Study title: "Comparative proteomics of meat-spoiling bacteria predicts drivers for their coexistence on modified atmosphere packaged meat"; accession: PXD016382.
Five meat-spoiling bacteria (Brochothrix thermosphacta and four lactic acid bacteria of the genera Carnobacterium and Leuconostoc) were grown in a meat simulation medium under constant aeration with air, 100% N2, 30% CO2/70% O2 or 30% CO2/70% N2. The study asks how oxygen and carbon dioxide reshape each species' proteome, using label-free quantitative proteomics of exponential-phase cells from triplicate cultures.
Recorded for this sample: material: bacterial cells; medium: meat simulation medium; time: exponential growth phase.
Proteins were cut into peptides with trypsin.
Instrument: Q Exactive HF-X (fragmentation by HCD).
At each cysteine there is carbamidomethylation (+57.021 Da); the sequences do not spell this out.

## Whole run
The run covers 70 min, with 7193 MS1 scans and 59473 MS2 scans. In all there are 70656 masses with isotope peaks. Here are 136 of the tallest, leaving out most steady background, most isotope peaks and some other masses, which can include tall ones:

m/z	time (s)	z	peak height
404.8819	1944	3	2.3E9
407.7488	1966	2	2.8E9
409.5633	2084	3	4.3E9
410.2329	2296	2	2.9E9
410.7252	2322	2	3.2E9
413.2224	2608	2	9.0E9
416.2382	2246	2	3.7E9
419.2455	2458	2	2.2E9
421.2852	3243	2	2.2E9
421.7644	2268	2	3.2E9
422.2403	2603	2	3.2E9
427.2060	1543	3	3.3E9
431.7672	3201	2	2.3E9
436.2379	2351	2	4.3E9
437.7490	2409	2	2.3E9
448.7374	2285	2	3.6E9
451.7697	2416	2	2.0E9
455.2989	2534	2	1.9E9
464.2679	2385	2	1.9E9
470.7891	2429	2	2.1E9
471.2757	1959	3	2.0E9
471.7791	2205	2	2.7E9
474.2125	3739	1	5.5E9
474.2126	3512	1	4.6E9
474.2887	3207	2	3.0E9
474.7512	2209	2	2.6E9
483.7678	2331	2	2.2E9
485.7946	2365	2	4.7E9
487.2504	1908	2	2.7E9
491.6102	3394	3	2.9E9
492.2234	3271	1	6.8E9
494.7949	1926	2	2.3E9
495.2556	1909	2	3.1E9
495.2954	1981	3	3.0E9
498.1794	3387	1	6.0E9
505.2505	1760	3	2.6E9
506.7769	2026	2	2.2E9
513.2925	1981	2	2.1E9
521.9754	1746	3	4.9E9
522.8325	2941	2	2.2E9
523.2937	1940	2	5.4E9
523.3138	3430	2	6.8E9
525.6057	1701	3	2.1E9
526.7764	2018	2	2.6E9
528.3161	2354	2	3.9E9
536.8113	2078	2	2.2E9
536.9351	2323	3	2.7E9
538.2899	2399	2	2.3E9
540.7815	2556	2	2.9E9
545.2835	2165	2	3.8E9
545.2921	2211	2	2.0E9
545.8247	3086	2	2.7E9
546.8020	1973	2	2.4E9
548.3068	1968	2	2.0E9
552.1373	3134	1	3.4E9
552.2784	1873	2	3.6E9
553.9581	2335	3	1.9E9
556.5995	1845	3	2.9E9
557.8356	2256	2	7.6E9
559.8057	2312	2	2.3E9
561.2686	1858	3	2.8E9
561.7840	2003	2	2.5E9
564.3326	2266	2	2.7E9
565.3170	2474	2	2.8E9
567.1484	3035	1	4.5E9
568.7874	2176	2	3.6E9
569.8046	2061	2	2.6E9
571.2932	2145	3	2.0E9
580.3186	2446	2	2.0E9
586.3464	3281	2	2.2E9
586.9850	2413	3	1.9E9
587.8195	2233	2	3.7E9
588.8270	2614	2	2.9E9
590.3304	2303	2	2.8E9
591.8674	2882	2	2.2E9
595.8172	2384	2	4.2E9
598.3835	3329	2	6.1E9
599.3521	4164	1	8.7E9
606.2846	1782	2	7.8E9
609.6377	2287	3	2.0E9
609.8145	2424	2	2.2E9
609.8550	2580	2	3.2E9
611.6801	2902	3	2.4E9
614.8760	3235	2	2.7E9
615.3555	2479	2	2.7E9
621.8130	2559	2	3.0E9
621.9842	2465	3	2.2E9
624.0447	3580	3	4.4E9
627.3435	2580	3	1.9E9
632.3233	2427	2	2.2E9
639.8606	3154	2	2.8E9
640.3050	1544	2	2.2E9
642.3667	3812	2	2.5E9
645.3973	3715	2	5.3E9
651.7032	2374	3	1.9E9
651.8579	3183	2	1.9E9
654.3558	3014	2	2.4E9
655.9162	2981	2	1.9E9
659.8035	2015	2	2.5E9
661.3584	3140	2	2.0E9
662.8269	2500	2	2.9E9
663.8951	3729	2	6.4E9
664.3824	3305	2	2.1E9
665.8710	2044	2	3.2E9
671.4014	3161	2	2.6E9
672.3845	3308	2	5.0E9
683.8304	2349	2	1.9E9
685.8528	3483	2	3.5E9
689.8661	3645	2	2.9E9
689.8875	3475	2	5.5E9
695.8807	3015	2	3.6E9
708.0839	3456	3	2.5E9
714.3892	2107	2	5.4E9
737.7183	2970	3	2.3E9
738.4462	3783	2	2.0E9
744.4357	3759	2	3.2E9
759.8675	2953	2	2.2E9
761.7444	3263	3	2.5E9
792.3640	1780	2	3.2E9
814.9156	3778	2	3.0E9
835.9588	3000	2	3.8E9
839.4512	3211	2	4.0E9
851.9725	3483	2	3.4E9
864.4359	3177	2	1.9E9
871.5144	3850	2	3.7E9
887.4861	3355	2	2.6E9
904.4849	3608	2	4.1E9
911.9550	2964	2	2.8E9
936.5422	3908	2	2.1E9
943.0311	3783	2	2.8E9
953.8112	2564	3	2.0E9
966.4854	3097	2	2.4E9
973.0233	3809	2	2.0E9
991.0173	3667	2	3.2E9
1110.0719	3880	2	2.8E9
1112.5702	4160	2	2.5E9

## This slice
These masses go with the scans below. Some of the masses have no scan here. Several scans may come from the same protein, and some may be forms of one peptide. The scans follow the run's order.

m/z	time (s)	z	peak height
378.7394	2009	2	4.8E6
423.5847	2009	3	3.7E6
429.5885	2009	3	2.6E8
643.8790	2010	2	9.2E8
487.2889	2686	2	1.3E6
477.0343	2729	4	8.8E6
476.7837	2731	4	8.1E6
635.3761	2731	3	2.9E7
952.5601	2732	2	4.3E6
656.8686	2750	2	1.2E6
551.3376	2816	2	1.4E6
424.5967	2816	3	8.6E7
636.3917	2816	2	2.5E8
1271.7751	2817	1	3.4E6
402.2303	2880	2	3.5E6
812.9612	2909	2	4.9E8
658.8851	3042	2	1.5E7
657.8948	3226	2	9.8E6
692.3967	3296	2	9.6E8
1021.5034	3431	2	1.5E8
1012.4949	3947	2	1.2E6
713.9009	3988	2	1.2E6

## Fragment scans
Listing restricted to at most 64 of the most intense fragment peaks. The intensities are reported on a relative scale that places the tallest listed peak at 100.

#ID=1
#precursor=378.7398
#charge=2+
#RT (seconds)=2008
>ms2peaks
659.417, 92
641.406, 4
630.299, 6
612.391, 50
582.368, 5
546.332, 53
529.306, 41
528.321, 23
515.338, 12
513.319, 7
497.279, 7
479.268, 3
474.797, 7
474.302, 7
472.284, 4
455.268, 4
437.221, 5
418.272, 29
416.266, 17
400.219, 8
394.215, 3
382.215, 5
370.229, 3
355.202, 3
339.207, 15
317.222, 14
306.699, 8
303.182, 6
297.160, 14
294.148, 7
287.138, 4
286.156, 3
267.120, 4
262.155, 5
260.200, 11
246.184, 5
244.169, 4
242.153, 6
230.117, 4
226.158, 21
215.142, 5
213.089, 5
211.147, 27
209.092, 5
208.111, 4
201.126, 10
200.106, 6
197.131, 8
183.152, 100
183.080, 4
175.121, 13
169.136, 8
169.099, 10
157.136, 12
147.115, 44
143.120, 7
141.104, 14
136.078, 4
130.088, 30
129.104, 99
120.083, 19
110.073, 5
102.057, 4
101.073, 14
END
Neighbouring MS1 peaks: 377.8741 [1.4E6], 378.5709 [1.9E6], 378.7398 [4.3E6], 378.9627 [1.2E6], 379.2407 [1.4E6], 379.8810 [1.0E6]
Fragment matches: 147.115: y1 +K; 260.200: y2 +L; 317.222: y3 +G; 418.272: y4 +T; 546.332: y5 +Q; 659.417: y6 +L; 211.147: b2 +PL; 339.207: b3 +Q; 497.279: b5 +TG; 129.104: y1-H2O; 130.088: y1-NH3; 201.126: y4-NH3²⁺; 528.321: y5-H2O; 529.306: y5-NH3; 641.406: y6-H2O; 479.268: b5-H2O; 183.152: a2; 370.229: precursor-NH3²⁺; 230.117: internal-QT; 242.153: internal-LQ; 287.138: internal-QTG; 101.073: immonium Q
Candidate peptides:
1. PLQTGLK | 70%
2. PLQTGIK | 30%
The sequence fits with Ile and with Leu.

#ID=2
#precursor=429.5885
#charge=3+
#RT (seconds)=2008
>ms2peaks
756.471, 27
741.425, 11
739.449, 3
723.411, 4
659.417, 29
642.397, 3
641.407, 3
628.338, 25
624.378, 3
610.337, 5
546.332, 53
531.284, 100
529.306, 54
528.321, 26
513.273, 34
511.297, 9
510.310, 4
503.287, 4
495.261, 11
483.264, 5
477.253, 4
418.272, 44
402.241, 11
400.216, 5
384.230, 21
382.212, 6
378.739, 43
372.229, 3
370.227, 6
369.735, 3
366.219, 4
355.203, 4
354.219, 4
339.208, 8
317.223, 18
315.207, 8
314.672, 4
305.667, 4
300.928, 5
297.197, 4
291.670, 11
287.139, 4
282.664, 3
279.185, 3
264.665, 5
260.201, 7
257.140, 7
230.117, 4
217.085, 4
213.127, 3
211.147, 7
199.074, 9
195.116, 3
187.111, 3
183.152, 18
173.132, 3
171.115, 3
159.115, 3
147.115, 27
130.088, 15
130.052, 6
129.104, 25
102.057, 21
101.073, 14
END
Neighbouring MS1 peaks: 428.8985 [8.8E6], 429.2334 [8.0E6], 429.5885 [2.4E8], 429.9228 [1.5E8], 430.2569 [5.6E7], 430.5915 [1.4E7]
Fragment matches: 147.115: y1 +K; 260.201: y2 +L; 317.223: y3 +G; 159.115: y3²⁺; 418.272: y4 +T; 546.332: y5 +Q; 659.417: y6 +L; 756.471: y7 +P; 378.739: y7²⁺; 315.207: b3 +KSV; 402.241: b4 +S; 531.284: b5 +E; 628.338: b6 +P; 314.672: b6²⁺; 741.425: b7 +L; 129.104: y1-H2O; 130.088: y1-NH3; 528.321: y5-H2O; 529.306: y5-NH3; 264.665: y5-H2O²⁺; 641.407: y6-H2O; 642.397: y6-NH3; 739.449: y7-NH3; 369.735: y7-H2O²⁺; 370.227: y7-NH3²⁺; 297.197: b3-H2O; 384.230: b4-H2O; 513.273: b5-H2O; 257.140: b5-H2O²⁺; 305.667: b6-H2O²⁺; 723.411: b7-H2O; 477.253: b9-NH3²⁺; 503.287: a5; 171.115: internal-GL; 183.152: internal-PL-CO; 187.111: internal-SV; 199.074: internal-SE-H2O; 211.147: internal-PL; 217.085: internal-SE; 230.117: internal-QT; 287.139: internal-QTG; 339.208: internal-PLQ; 101.073: immonium Q; 102.057: immonium E
Candidate peptides:
1. KSVSEPLQTGLK | 99%

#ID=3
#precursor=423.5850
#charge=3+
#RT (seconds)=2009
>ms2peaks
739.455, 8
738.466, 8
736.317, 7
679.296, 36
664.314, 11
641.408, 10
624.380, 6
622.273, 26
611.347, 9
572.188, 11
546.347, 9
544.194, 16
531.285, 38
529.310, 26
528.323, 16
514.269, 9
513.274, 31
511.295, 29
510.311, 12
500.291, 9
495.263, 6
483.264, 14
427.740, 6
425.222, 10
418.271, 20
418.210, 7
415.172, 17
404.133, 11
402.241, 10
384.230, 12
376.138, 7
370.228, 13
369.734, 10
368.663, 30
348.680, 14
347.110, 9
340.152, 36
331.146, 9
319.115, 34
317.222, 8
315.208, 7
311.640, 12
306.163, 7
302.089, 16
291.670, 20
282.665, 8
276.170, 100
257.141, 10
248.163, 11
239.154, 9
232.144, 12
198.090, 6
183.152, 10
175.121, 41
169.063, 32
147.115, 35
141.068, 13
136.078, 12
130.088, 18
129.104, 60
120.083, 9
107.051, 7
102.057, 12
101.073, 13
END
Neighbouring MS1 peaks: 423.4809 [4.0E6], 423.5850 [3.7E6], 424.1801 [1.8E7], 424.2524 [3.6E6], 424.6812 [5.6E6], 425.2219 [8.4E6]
Compared with scan 2, this peptide measures about 18.01 Da lighter. The peaks in common include that scan's b3, b4, b5, y1 and y3. Shifted by that mass, divided by the ion's charge: that scan's y5 to 528.323, y6 to 641.408, y7 to 738.466, y7²⁺ to 369.734.
Fragment matches: 147.115: y1 +K; 317.222: y3 +GL; 528.323: y5 +QT(-18.01); 641.408: y6 +L; 738.466: y7 +P; 369.734: y7²⁺; 315.208: b3 +KSV; 402.241: b4 +S; 531.285: b5 +E; 129.104: y1-H2O; 130.088: y1-NH3; 510.311: y5-H2O; 511.295: y5-NH3; 624.380: y6-NH3; 384.230: b4-H2O; 513.274: b5-H2O; 257.141: b5-H2O²⁺; 306.163: b6-NH3²⁺; 101.073: immonium Q; 102.057: immonium E
Candidate peptides:
1. KSVSEPLQT(-18.01)GLK | 65%

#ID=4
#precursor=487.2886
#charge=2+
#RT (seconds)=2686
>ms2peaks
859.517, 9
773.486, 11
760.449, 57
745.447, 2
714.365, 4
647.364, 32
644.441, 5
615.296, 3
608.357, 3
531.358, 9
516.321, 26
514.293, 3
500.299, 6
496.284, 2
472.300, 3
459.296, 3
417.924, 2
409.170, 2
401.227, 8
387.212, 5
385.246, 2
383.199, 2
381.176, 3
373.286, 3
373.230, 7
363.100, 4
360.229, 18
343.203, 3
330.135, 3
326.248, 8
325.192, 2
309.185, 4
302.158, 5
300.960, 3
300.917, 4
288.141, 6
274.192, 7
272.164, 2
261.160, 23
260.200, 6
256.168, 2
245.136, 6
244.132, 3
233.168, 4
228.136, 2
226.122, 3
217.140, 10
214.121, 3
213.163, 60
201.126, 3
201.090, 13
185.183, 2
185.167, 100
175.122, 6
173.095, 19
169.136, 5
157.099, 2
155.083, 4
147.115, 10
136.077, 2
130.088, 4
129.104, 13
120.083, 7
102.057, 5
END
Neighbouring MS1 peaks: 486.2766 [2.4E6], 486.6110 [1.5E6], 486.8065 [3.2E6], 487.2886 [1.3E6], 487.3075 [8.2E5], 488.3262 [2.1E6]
Fragment matches: 147.115: y1 +K; 260.200: y2 +I; 373.286: y3 +L; 531.358: y5 +SA; 644.441: y6 +I; 773.486: y7 +E; 201.090: b2 +AE; 330.135: b3 +E; 129.104: y1-H2O; 130.088: y1-NH3; 173.095: a2; 102.057: immonium E
Candidate peptides:
1. AEEISALIK | 90%
Looks chimeric with: IVIMGVVNK (2+, m/z 486.81): 213.163: b2; 261.160: y2; 326.248: b3; 360.229: y3; 459.296: y4; 516.321: y5; 647.364: y6; 760.449: y7; 859.517: y8

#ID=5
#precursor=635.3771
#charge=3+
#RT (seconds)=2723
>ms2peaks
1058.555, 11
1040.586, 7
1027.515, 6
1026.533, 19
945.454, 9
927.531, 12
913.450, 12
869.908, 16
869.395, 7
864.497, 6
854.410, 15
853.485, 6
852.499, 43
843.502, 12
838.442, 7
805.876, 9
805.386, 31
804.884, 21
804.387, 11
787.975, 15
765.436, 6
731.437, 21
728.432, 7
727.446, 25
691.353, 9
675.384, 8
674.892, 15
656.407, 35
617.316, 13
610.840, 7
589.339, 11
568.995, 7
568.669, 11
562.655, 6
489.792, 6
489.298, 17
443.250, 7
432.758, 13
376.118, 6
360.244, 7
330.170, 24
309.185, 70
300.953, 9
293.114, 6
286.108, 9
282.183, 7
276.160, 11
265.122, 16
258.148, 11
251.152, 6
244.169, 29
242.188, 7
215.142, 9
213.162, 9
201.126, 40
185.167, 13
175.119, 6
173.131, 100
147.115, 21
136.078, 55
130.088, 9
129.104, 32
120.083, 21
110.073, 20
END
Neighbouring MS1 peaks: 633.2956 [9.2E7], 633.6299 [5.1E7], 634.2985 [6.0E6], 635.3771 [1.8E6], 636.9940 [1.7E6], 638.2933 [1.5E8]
Fragment matches: 147.115: y1 +K; 276.160: y2 +E; 656.407: y6; 727.446: y7 +A; 864.497: y8 +H; 432.758: y8²⁺; 489.298: y9²⁺ +L; 610.840: y11²⁺ +QD; 674.892: y12²⁺ +K; 731.437: y13²⁺ +L; 787.975: y14²⁺ +I; 852.499: y15²⁺ +E; 568.669: y15³⁺; 201.126: b2 +TV; 330.170: b3 +E; 443.250: b4 +I; 927.531: b8; 589.339: b10²⁺ +LH; 765.436: b14²⁺; 129.104: y1-H2O; 130.088: y1-NH3; 258.148: y2-H2O; 843.502: y15-H2O²⁺; 173.131: a2; 242.188: internal-LK; 251.152: internal-LH; 282.183: internal-APL; 110.073: immonium H
Candidate peptides:
1. TVEILKQDLHAPLAVEK | 99%

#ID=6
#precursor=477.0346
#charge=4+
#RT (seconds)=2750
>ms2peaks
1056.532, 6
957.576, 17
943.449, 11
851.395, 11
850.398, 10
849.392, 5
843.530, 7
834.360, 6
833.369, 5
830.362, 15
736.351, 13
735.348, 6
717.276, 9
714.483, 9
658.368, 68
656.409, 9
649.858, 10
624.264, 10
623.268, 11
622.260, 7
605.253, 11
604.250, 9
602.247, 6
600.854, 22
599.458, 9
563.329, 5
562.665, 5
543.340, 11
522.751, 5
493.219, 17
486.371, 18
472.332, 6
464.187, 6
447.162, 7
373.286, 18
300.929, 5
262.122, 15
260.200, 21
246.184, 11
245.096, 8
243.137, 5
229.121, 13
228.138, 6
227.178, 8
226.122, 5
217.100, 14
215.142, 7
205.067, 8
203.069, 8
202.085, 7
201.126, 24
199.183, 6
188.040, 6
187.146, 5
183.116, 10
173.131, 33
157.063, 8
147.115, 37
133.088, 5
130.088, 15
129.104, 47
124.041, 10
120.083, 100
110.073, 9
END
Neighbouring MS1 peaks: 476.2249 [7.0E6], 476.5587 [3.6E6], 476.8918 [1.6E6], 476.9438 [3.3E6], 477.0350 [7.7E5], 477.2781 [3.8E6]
Fragment matches: none made
Candidate peptides: none found

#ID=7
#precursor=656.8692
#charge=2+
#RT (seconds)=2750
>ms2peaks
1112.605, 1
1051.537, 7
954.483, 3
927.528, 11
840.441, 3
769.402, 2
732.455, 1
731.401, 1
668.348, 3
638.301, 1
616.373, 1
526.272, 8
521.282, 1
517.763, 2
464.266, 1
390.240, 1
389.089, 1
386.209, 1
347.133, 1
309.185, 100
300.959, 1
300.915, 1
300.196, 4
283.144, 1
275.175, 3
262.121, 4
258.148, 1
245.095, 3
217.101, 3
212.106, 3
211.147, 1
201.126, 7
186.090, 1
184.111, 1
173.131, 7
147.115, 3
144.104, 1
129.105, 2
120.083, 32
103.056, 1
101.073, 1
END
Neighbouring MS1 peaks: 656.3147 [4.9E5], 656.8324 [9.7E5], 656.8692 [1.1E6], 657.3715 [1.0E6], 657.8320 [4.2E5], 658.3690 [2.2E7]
Fragment matches: 147.115: y1 +K; 616.373: y6; 731.401: y7 +D; 927.528: y9 +PV; 464.266: y9²⁺; 1112.605: y11 +GQ; 201.126: b2 +SL; 258.148: b3 +G; 386.209: b4 +Q; 129.105: y1-H2O; 173.131: a2; 101.073: immonium Q
Candidate peptides:
1. SLGQPVDGLGEIK | 99%

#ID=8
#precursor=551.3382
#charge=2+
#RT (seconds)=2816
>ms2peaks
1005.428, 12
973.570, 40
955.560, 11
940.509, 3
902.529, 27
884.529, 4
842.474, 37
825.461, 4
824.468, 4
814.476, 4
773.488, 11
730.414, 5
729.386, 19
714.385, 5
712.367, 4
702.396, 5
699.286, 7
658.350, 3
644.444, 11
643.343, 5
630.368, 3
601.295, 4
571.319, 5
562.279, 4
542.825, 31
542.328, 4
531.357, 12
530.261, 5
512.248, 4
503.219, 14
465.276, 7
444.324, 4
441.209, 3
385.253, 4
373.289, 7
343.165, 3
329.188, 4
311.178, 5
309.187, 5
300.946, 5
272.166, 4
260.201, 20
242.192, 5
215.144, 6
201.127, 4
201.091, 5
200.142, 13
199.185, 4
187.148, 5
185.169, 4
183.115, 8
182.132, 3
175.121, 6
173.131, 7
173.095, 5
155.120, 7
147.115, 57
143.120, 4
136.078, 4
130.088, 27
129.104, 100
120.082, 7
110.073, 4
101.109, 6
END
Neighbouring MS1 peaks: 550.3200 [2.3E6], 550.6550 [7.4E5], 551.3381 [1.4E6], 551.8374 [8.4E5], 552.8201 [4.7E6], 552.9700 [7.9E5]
Relative to scan 4, the neutral mass is about 128.10 Da heavier. Shared peaks include scan 4's y1, y2, y3, y5, y6 and y7. Shifted by that mass: that scan's b2 to 329.188 (b3 here).
Fragment matches: 147.115: y1 +K; 260.201: y2 +I; 373.289: y3 +L; 444.324: y4 +A; 531.357: y5 +S; 644.444: y6 +I; 773.488: y7 +E; 902.529: y8 +E; 973.570: y9 +A; 200.142: b2 +KA; 329.188: b3 +E; 571.319: b5 +EI; 658.350: b6 +S; 729.386: b7 +A; 842.474: b8 +L; 955.560: b9 +I; 129.104: y1-H2O; 130.088: y1-NH3; 242.192: y2-H2O; 884.529: y8-H2O; 182.132: b2-H2O; 183.115: b2-NH3; 311.178: b3-H2O; 441.209: b4-NH3; 712.367: b7-NH3; 824.468: b8-H2O; 101.109: a1; 814.476: a8; 542.328: precursor-H2O²⁺; 542.825: precursor-NH3²⁺; 173.095: internal-AE-CO; 173.131: internal-IS-CO; 201.091: internal-AE; 201.127: internal-IS; 272.166: internal-ISA; 385.253: internal-ISAL
Candidate peptides:
1. KAEEISALIK | 99%

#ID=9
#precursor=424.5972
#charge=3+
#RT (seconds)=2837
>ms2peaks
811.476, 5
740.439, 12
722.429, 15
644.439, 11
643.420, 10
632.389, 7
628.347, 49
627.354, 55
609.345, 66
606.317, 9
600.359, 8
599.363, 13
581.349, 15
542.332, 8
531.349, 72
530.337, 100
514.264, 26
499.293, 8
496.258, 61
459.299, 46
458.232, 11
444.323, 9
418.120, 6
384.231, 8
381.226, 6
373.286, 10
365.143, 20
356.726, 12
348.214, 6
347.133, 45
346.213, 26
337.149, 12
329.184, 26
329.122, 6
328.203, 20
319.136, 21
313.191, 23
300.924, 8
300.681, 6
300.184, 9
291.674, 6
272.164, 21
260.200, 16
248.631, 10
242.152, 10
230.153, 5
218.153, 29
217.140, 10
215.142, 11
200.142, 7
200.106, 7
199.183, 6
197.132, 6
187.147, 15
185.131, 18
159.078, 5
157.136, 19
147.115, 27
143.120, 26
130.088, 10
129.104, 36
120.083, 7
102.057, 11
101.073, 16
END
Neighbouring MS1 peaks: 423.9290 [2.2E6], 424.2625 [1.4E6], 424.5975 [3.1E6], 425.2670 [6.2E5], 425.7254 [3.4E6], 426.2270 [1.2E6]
Compared with scan 8, the neutral mass is about 170.11 Da heavier. The two peak together, so the shorter may have broken off the longer in the ion source. The peaks in common include scan 8's y1, y2, y3, y4 and y6. Shifted by that mass: that scan's b3 to 499.293 (b5 here).
Fragment matches: 147.115: y1 +K; 260.200: y2 +I; 373.286: y3 +L; 187.147: y3²⁺; 444.323: y4 +A; 644.439: y6 +IS; 499.293: b5; 129.104: y1-H2O; 130.088: y1-NH3; 542.332: y10-H2O²⁺; 599.363: y11-NH3²⁺; 143.120: a2; 102.057: immonium E
Candidate peptides:
1. GIKAEEISALIK | 99%
Looks chimeric with: EIRDLLALQAK (3+, m/z 423.93): 218.153: y2; 346.213: y3; 459.299: y4; 530.337: y5; 627.354: b5; 643.420: y6; 740.439: b6; 811.476: b7

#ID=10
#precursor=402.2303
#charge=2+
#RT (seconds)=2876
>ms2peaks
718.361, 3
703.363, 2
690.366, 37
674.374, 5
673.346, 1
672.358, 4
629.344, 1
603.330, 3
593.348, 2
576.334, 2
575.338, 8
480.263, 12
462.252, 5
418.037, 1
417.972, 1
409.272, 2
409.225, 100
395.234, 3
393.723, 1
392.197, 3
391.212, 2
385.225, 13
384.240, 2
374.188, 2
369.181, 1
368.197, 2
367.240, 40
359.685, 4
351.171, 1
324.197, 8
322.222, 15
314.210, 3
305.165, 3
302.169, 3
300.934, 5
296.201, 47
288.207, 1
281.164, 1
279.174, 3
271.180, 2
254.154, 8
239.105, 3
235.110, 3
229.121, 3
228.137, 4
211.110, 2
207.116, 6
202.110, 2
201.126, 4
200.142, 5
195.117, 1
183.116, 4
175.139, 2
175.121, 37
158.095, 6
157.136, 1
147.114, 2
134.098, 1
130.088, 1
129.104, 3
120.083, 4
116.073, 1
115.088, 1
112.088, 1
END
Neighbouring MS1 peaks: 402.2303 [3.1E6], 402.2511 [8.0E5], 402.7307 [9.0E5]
Fragment matches: 175.121: y1 +R; 409.225: y3 +SF; 480.263: y4 +A; 593.348: y5 +L; 690.366: y6 +D(-18.01); 211.110: b2 +LD(-18.01); 324.197: b3 +L; 395.234: b4 +A; 629.344: b6 +SF; 158.095: y1-NH3; 305.165: y2-NH3; 391.212: y3-H2O; 392.197: y3-NH3; 462.252: y4-H2O; 575.338: y5-H2O; 672.358: y6-H2O; 673.346: y6-NH3; 183.116: a2; 296.201: a3; 367.240: a4; 207.116: internal-SF-CO; 235.110: internal-SF; 369.181: internal-D(-18.01)LAS; 112.088: immonium R-NH3; 120.083: immonium F
Candidate peptides:
1. LD(-18.01)LASFR | 85%

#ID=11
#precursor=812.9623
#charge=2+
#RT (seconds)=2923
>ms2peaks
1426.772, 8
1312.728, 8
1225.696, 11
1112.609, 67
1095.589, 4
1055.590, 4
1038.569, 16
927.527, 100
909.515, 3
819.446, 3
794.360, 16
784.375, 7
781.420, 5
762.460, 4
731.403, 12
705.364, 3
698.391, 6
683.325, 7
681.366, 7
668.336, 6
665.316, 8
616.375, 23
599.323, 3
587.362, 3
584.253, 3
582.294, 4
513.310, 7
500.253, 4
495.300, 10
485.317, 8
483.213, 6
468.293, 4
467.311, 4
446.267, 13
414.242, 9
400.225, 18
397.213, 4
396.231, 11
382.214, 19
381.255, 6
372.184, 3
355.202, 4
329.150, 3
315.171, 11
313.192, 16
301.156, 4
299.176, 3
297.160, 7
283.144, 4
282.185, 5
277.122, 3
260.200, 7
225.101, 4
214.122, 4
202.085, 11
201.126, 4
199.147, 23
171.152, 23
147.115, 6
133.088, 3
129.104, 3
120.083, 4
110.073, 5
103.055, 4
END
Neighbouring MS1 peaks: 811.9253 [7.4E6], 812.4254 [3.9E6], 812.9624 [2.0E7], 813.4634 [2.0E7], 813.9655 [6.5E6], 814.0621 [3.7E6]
Against scan 7, the neutral mass is about 312.19 Da heavier. Shared peaks include scan 7's y1, y6, y7, y9 and y11. Moved by the same mass: that scan's b2 to 513.310 (b5 here), b4 to 698.391 (b7 here).
Fragment matches: 147.115: y1 +K; 260.200: y2 +I; 446.267: y4 +GE; 616.375: y6 +GL; 731.403: y7 +D; 927.527: y9 +PV; 1055.590: y10 +Q; 1112.609: y11 +G; 1225.696: y12 +L; 1312.728: y13 +S; 1426.772: y14 +N; 199.147: b2 +VV; 313.192: b3 +N; 400.225: b4 +S; 513.310: b5 +L; 698.391: b7 +GQ; 129.104: y1-H2O; 909.515: y9-H2O; 1038.569: y10-NH3; 1095.589: y11-NH3; 382.214: b4-H2O; 495.300: b5-H2O; 681.366: b7-NH3; 171.152: a2; 485.317: a5; 201.126: internal-SL; 202.085: internal-NS; 214.122: internal-VN; 283.144: internal-GQP; 297.160: internal-NSL-H2O; 299.176: internal-LGQ; 301.156: internal-VNS; 315.171: internal-NSL; 396.231: internal-LGQP; 414.242: internal-VNSL
Candidate peptides:
1. VVNSLGQPVDGLGEIK | 99%

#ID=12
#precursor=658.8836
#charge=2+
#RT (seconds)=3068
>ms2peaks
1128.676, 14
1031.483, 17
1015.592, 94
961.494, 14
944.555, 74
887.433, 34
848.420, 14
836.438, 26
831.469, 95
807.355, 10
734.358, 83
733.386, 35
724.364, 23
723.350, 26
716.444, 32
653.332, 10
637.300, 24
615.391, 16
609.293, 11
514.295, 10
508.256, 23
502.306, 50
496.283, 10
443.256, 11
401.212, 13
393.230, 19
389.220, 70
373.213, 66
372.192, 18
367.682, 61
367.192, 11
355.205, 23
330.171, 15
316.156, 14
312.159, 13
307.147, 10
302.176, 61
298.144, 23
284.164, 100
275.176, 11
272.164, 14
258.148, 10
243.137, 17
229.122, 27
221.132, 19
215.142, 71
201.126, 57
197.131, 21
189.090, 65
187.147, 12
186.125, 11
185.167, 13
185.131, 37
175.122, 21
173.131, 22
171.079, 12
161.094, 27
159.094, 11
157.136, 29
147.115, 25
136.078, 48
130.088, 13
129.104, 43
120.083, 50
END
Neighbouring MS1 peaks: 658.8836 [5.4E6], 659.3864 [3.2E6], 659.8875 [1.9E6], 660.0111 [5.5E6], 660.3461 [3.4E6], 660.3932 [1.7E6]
Fragment matches: 147.115: y1 +K; 275.176: y2 +Q; 389.220: y3 +N; 502.306: y4 +I; 615.391: y5 +I; 716.444: y6 +T; 831.469: y7 +D; 944.555: y8 +I; 1015.592: y9 +A; 1128.676: y10 +I; 189.090: b2 +TS; 302.176: b3 +I; 373.213: b4 +A; 129.104: y1-H2O; 130.088: y1-NH3; 258.148: y2-NH3; 372.192: y3-NH3; 171.079: b2-H2O; 284.164: b3-H2O; 355.205: b4-H2O; 161.094: a2; 157.136: internal-IA-CO; 173.131: internal-SI-CO; 185.131: internal-IA; 187.147: internal-TI-CO; 197.131: internal-TI-H2O; 201.126: internal-SI; 215.142: internal-TI; 229.122: internal-ID; 272.164: internal-SIA; 312.159: internal-IDT-H2O; 330.171: internal-IDT; 401.212: internal-AIDT; 443.256: internal-IDTI
Candidate peptides:
1. TSIAIDTIINQK | 85%
2. TSLAIDTILNQK | 15%
The sequence fits with Ile and with Leu.

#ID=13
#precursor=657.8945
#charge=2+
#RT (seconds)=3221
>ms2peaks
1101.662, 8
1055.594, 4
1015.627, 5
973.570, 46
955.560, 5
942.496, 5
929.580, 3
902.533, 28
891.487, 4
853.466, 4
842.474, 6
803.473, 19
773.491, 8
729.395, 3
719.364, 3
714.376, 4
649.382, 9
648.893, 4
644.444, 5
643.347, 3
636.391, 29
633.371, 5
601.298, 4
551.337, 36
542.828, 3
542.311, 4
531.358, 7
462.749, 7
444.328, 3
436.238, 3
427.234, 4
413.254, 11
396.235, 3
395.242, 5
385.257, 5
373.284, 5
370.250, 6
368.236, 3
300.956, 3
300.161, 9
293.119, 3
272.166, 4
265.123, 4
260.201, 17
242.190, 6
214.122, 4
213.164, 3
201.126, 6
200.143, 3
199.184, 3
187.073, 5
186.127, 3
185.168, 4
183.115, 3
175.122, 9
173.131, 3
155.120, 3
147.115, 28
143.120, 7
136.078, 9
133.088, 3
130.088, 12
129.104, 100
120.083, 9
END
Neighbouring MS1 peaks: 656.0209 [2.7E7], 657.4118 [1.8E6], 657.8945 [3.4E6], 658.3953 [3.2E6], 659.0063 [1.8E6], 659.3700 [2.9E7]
Against scan 9, this peptide measures about 43.00 Da heavier. The peaks in common include that scan's y1, y2, y3, y4 and y6.
Fragment matches: 147.115: y1 +K; 260.201: y2 +I; 373.284: y3 +L; 444.328: y4 +A; 531.358: y5 +S; 644.444: y6 +I; 773.491: y7 +E; 902.533: y8 +E; 973.570: y9 +A; 1101.662: y10 +K; 551.337: y10²⁺; 214.122: b2 +(+43.01)-GI; 413.254: b4 +KA; 436.238: b8²⁺; 942.496: b9 +A; 1055.594: b10 +L; 129.104: y1-H2O; 130.088: y1-NH3; 242.190: y2-H2O; 955.560: y9-H2O; 542.828: y10-NH3²⁺; 395.242: b4-H2O; 427.234: b8-H2O²⁺; 462.749: b9-H2O²⁺; 186.127: a2; 648.893: precursor-H2O²⁺; 649.382: precursor-NH3²⁺; 173.131: internal-IS-CO; 183.115: internal-IS-H2O; 200.143: internal-KA; 201.126: internal-IS; 272.166: internal-ISA
Candidate peptides:
1. (+43.01)-GIKAEEISALIK | 85%

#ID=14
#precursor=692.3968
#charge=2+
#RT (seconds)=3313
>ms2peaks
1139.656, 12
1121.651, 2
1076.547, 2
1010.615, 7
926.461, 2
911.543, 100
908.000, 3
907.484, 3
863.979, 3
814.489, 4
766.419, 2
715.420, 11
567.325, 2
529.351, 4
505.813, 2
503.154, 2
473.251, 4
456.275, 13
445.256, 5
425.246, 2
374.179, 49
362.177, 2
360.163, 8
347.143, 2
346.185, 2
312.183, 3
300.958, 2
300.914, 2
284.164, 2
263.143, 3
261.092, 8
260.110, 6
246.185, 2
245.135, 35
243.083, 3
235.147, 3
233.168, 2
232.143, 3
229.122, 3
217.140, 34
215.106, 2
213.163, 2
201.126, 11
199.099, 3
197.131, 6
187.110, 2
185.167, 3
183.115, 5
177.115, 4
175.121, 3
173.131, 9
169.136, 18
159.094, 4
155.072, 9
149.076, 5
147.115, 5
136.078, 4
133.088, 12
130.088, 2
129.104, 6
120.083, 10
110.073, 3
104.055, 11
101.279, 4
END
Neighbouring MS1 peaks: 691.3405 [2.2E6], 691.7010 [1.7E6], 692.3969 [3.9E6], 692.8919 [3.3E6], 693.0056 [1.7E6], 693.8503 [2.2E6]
Fragment matches: 175.121: y1 +R; 232.143: y2 +G; 529.351: y5 +ALI; 715.420: y7 +GE; 814.489: y8 +V; 911.543: y9 +P; 456.275: y9²⁺; 1010.615: y10 +V; 505.813: y10²⁺; 1139.656: y11 +E; 245.135: b2 +IM; 374.179: b3 +E; 473.251: b4 +V; 1121.651: y11-H2O; 217.140: a2; 346.185: a3; 445.256: a4; 169.136: internal-VP-CO; 197.131: internal-VP; 201.126: internal-EV-CO; 229.122: internal-EV; 243.083: internal-ME-H2O; 261.092: internal-ME; 360.163: internal-MEV; 425.246: internal-EVPV; 567.325: internal-PVGEAL; 104.055: immonium M
Candidate peptides:
1. IMEVPVGEALIGR | 99%

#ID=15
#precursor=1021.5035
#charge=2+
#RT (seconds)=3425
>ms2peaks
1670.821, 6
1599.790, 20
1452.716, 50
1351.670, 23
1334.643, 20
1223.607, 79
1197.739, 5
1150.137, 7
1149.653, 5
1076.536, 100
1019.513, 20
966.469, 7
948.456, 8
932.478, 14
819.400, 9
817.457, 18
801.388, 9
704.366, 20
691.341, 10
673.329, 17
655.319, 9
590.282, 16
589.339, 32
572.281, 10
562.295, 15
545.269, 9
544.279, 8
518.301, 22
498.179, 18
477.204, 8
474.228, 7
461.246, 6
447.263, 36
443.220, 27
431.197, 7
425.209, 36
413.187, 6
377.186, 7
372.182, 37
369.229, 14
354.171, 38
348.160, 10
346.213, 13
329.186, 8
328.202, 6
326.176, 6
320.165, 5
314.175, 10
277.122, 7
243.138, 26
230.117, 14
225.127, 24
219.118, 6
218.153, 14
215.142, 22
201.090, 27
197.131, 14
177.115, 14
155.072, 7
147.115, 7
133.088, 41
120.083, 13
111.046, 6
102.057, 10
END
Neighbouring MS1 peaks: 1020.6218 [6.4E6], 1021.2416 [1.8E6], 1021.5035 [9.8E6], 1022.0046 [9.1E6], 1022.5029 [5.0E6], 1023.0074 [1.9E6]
Fragment matches: 147.115: y1 +K; 218.153: y2 +A; 346.213: y3 +Q; 447.263: y4 +T; 518.301: y5 +A; 589.339: y6 +A; 704.366: y7 +D; 817.457: y8 +L; 932.478: y9 +D; 1019.513: y10 +S; 1076.536: y11 +G; 1223.607: y12 +F; 1351.670: y13 +Q; 1452.716: y14 +T; 1599.790: y15 +F; 1670.821: y16 +A; 243.138: b2 +EL; 372.182: b3 +E; 443.220: b4 +A; 691.341: b6 +FT; 819.400: b7 +Q; 966.469: b8 +F; 328.202: y3-H2O; 329.186: y3-NH3; 1334.643: y13-NH3; 225.127: b2-H2O; 354.171: b3-H2O; 425.209: b4-H2O; 572.281: b5-H2O; 673.329: b6-H2O; 801.388: b7-H2O; 948.456: b8-H2O; 102.057: a1; 215.142: a2; 201.090: internal-EA; 219.118: internal-AF; 230.117: internal-TQ; 314.175: internal-LEA; 320.165: internal-AFT; 348.160: internal-EAF; 377.186: internal-FTQ; 461.246: internal-LEAF; 120.083: immonium F
Candidate peptides:
1. ELEAFTQFGSDLDAATQAK | 99%

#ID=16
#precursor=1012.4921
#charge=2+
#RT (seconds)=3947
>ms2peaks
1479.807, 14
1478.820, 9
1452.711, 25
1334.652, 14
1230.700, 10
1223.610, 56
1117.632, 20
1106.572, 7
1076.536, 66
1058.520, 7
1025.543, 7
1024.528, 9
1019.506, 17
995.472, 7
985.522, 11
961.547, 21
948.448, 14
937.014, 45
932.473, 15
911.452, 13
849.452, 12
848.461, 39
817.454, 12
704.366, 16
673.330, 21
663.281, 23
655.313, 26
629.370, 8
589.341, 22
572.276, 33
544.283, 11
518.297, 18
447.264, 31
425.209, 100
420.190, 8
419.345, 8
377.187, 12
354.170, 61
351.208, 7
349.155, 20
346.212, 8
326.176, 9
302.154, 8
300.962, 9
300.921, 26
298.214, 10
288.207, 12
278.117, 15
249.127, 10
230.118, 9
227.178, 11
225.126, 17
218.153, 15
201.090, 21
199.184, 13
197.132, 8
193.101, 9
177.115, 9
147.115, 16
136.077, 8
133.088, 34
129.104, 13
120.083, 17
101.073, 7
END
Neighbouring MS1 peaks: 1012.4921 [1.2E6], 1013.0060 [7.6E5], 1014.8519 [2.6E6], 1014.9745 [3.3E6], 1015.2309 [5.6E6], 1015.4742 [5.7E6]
Compared with scan 15, the neutral mass is about 18.02 Da lighter. The peaks in common include that scan's y6, y7, y8, y9, y10, y11, y12 and y14. Moved by the same mass: that scan's b4 to 425.209, b6 to 673.330, b8 to 948.448.
Fragment matches: 147.115: y1 +K; 218.153: y2 +A; 346.212: y3 +Q; 447.264: y4 +T; 518.297: y5 +A; 589.341: y6 +A; 704.366: y7 +D; 817.454: y8 +L; 932.473: y9 +D; 1019.506: y10 +S; 1076.536: y11 +G; 1223.610: y12 +F; 1452.711: y14 +TQ; 225.126: b2 +(-18.01)-EL; 354.170: b3 +E; 425.209: b4 +A; 572.276: b5 +F; 673.330: b6 +T; 948.448: b8 +QF; 129.104: y1-H2O; 1058.520: y11-H2O; 1334.652: y13-NH3; 655.313: b6-H2O; 197.132: a2; 326.176: a3; 544.283: a5; 201.090: internal-EA; 230.118: internal-TQ; 249.127: internal-FT; 377.187: internal-FTQ; 420.190: internal-QFGS; 101.073: immonium Q; 120.083: immonium F
Candidate peptides:
1. (-18.01)-ELEAFTQFGSDLDAATQAK | 75%

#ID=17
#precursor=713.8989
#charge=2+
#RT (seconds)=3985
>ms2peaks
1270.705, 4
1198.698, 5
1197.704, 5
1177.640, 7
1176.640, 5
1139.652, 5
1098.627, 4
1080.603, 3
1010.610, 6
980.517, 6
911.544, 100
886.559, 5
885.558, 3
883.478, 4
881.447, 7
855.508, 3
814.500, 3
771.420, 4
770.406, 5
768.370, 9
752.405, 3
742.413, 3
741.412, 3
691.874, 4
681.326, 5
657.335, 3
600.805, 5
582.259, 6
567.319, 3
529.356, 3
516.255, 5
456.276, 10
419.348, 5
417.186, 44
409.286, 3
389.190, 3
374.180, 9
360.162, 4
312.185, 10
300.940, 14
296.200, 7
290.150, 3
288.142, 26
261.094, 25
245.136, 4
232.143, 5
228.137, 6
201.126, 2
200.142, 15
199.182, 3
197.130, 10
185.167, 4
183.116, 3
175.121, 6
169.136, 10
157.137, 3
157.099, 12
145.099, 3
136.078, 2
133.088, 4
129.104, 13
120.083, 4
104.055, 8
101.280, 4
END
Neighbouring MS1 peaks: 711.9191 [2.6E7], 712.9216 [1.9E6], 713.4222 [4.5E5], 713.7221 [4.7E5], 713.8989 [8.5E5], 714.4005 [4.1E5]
Compared with scan 14, the neutral mass is about 43.00 Da heavier. Recurring here: scan 14's y1, y2, y5, y8, y9, y9²⁺, y10 and y11. Moved by the same mass: scan 14's b2 to 288.142, b3 to 417.186, b4 to 516.255.
Fragment matches: 175.121: y1 +R; 232.143: y2 +G; 529.356: y5 +ALI; 814.500: y8 +VGE; 911.544: y9 +P; 456.276: y9²⁺; 1010.610: y10 +V; 1139.652: y11 +E; 1270.705: y12 +M; 157.099: b1 +(+43.01)-I; 288.142: b2 +M; 417.186: b3 +E; 516.255: b4 +V; 1177.640: b11-H2O; 129.104: a1; 389.190: a3; 169.136: internal-VP-CO; 197.130: internal-VP; 261.094: internal-ME; 296.200: internal-VPV; 360.162: internal-MEV; 567.319: internal-PVGEAL; 104.055: immonium M
Candidate peptides:
1. (+43.01)-IMEVPVGEALIGR | 90%

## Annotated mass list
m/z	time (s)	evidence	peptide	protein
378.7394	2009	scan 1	PLQTGLK (I or L uncertain)	atpA
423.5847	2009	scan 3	KSVSEPLQT(-18.01)GLK (uncertain)	atpA, if the peptide is right
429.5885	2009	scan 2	KSVSEPLQTGLK	atpA
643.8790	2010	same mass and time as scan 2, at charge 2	KSVSEPLQTGLK	atpA
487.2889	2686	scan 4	AEEISALIK	atpA
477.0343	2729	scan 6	unknown	-
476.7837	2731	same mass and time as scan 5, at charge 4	TVEILKQDLHAPLAVEK	atpA
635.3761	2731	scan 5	TVEILKQDLHAPLAVEK	atpA
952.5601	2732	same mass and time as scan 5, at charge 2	TVEILKQDLHAPLAVEK	atpA
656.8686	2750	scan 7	SLGQPVDGLGEIK	atpA
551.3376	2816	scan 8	KAEEISALIK	atpA
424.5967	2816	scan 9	GIKAEEISALIK	atpA
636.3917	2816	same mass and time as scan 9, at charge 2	GIKAEEISALIK	atpA
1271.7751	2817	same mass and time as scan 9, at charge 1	GIKAEEISALIK	atpA
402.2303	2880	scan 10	LD(-18.01)LASFR	atpA
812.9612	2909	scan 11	VVNSLGQPVDGLGEIK	atpA
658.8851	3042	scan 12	TSIAIDTIINQK	atpA
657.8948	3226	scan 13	(+43.01)-GIKAEEISALIK	atpA
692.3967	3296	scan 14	IMEVPVGEALIGR	atpA
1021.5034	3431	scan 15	ELEAFTQFGSDLDAATQAK	atpA
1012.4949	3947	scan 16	(-18.01)-ELEAFTQFGSDLDAATQAK (uncertain)	atpA, if the peptide is right
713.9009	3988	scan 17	(+43.01)-IMEVPVGEALIGR	atpA

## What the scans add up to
- Scans 1, 2, 4, 5, 7, 8, 9, 10, 11, 12, 13, 14, 15 and 17: 12 peptides of ATP synthase subunit alpha (atpA, A0A2R7ZYM2). These scans cover residues 2-13, 94-122, 140-151, 176-187, 384-409 and 416-432 of its 517 residues. Scans 3 and 16 may belong here too.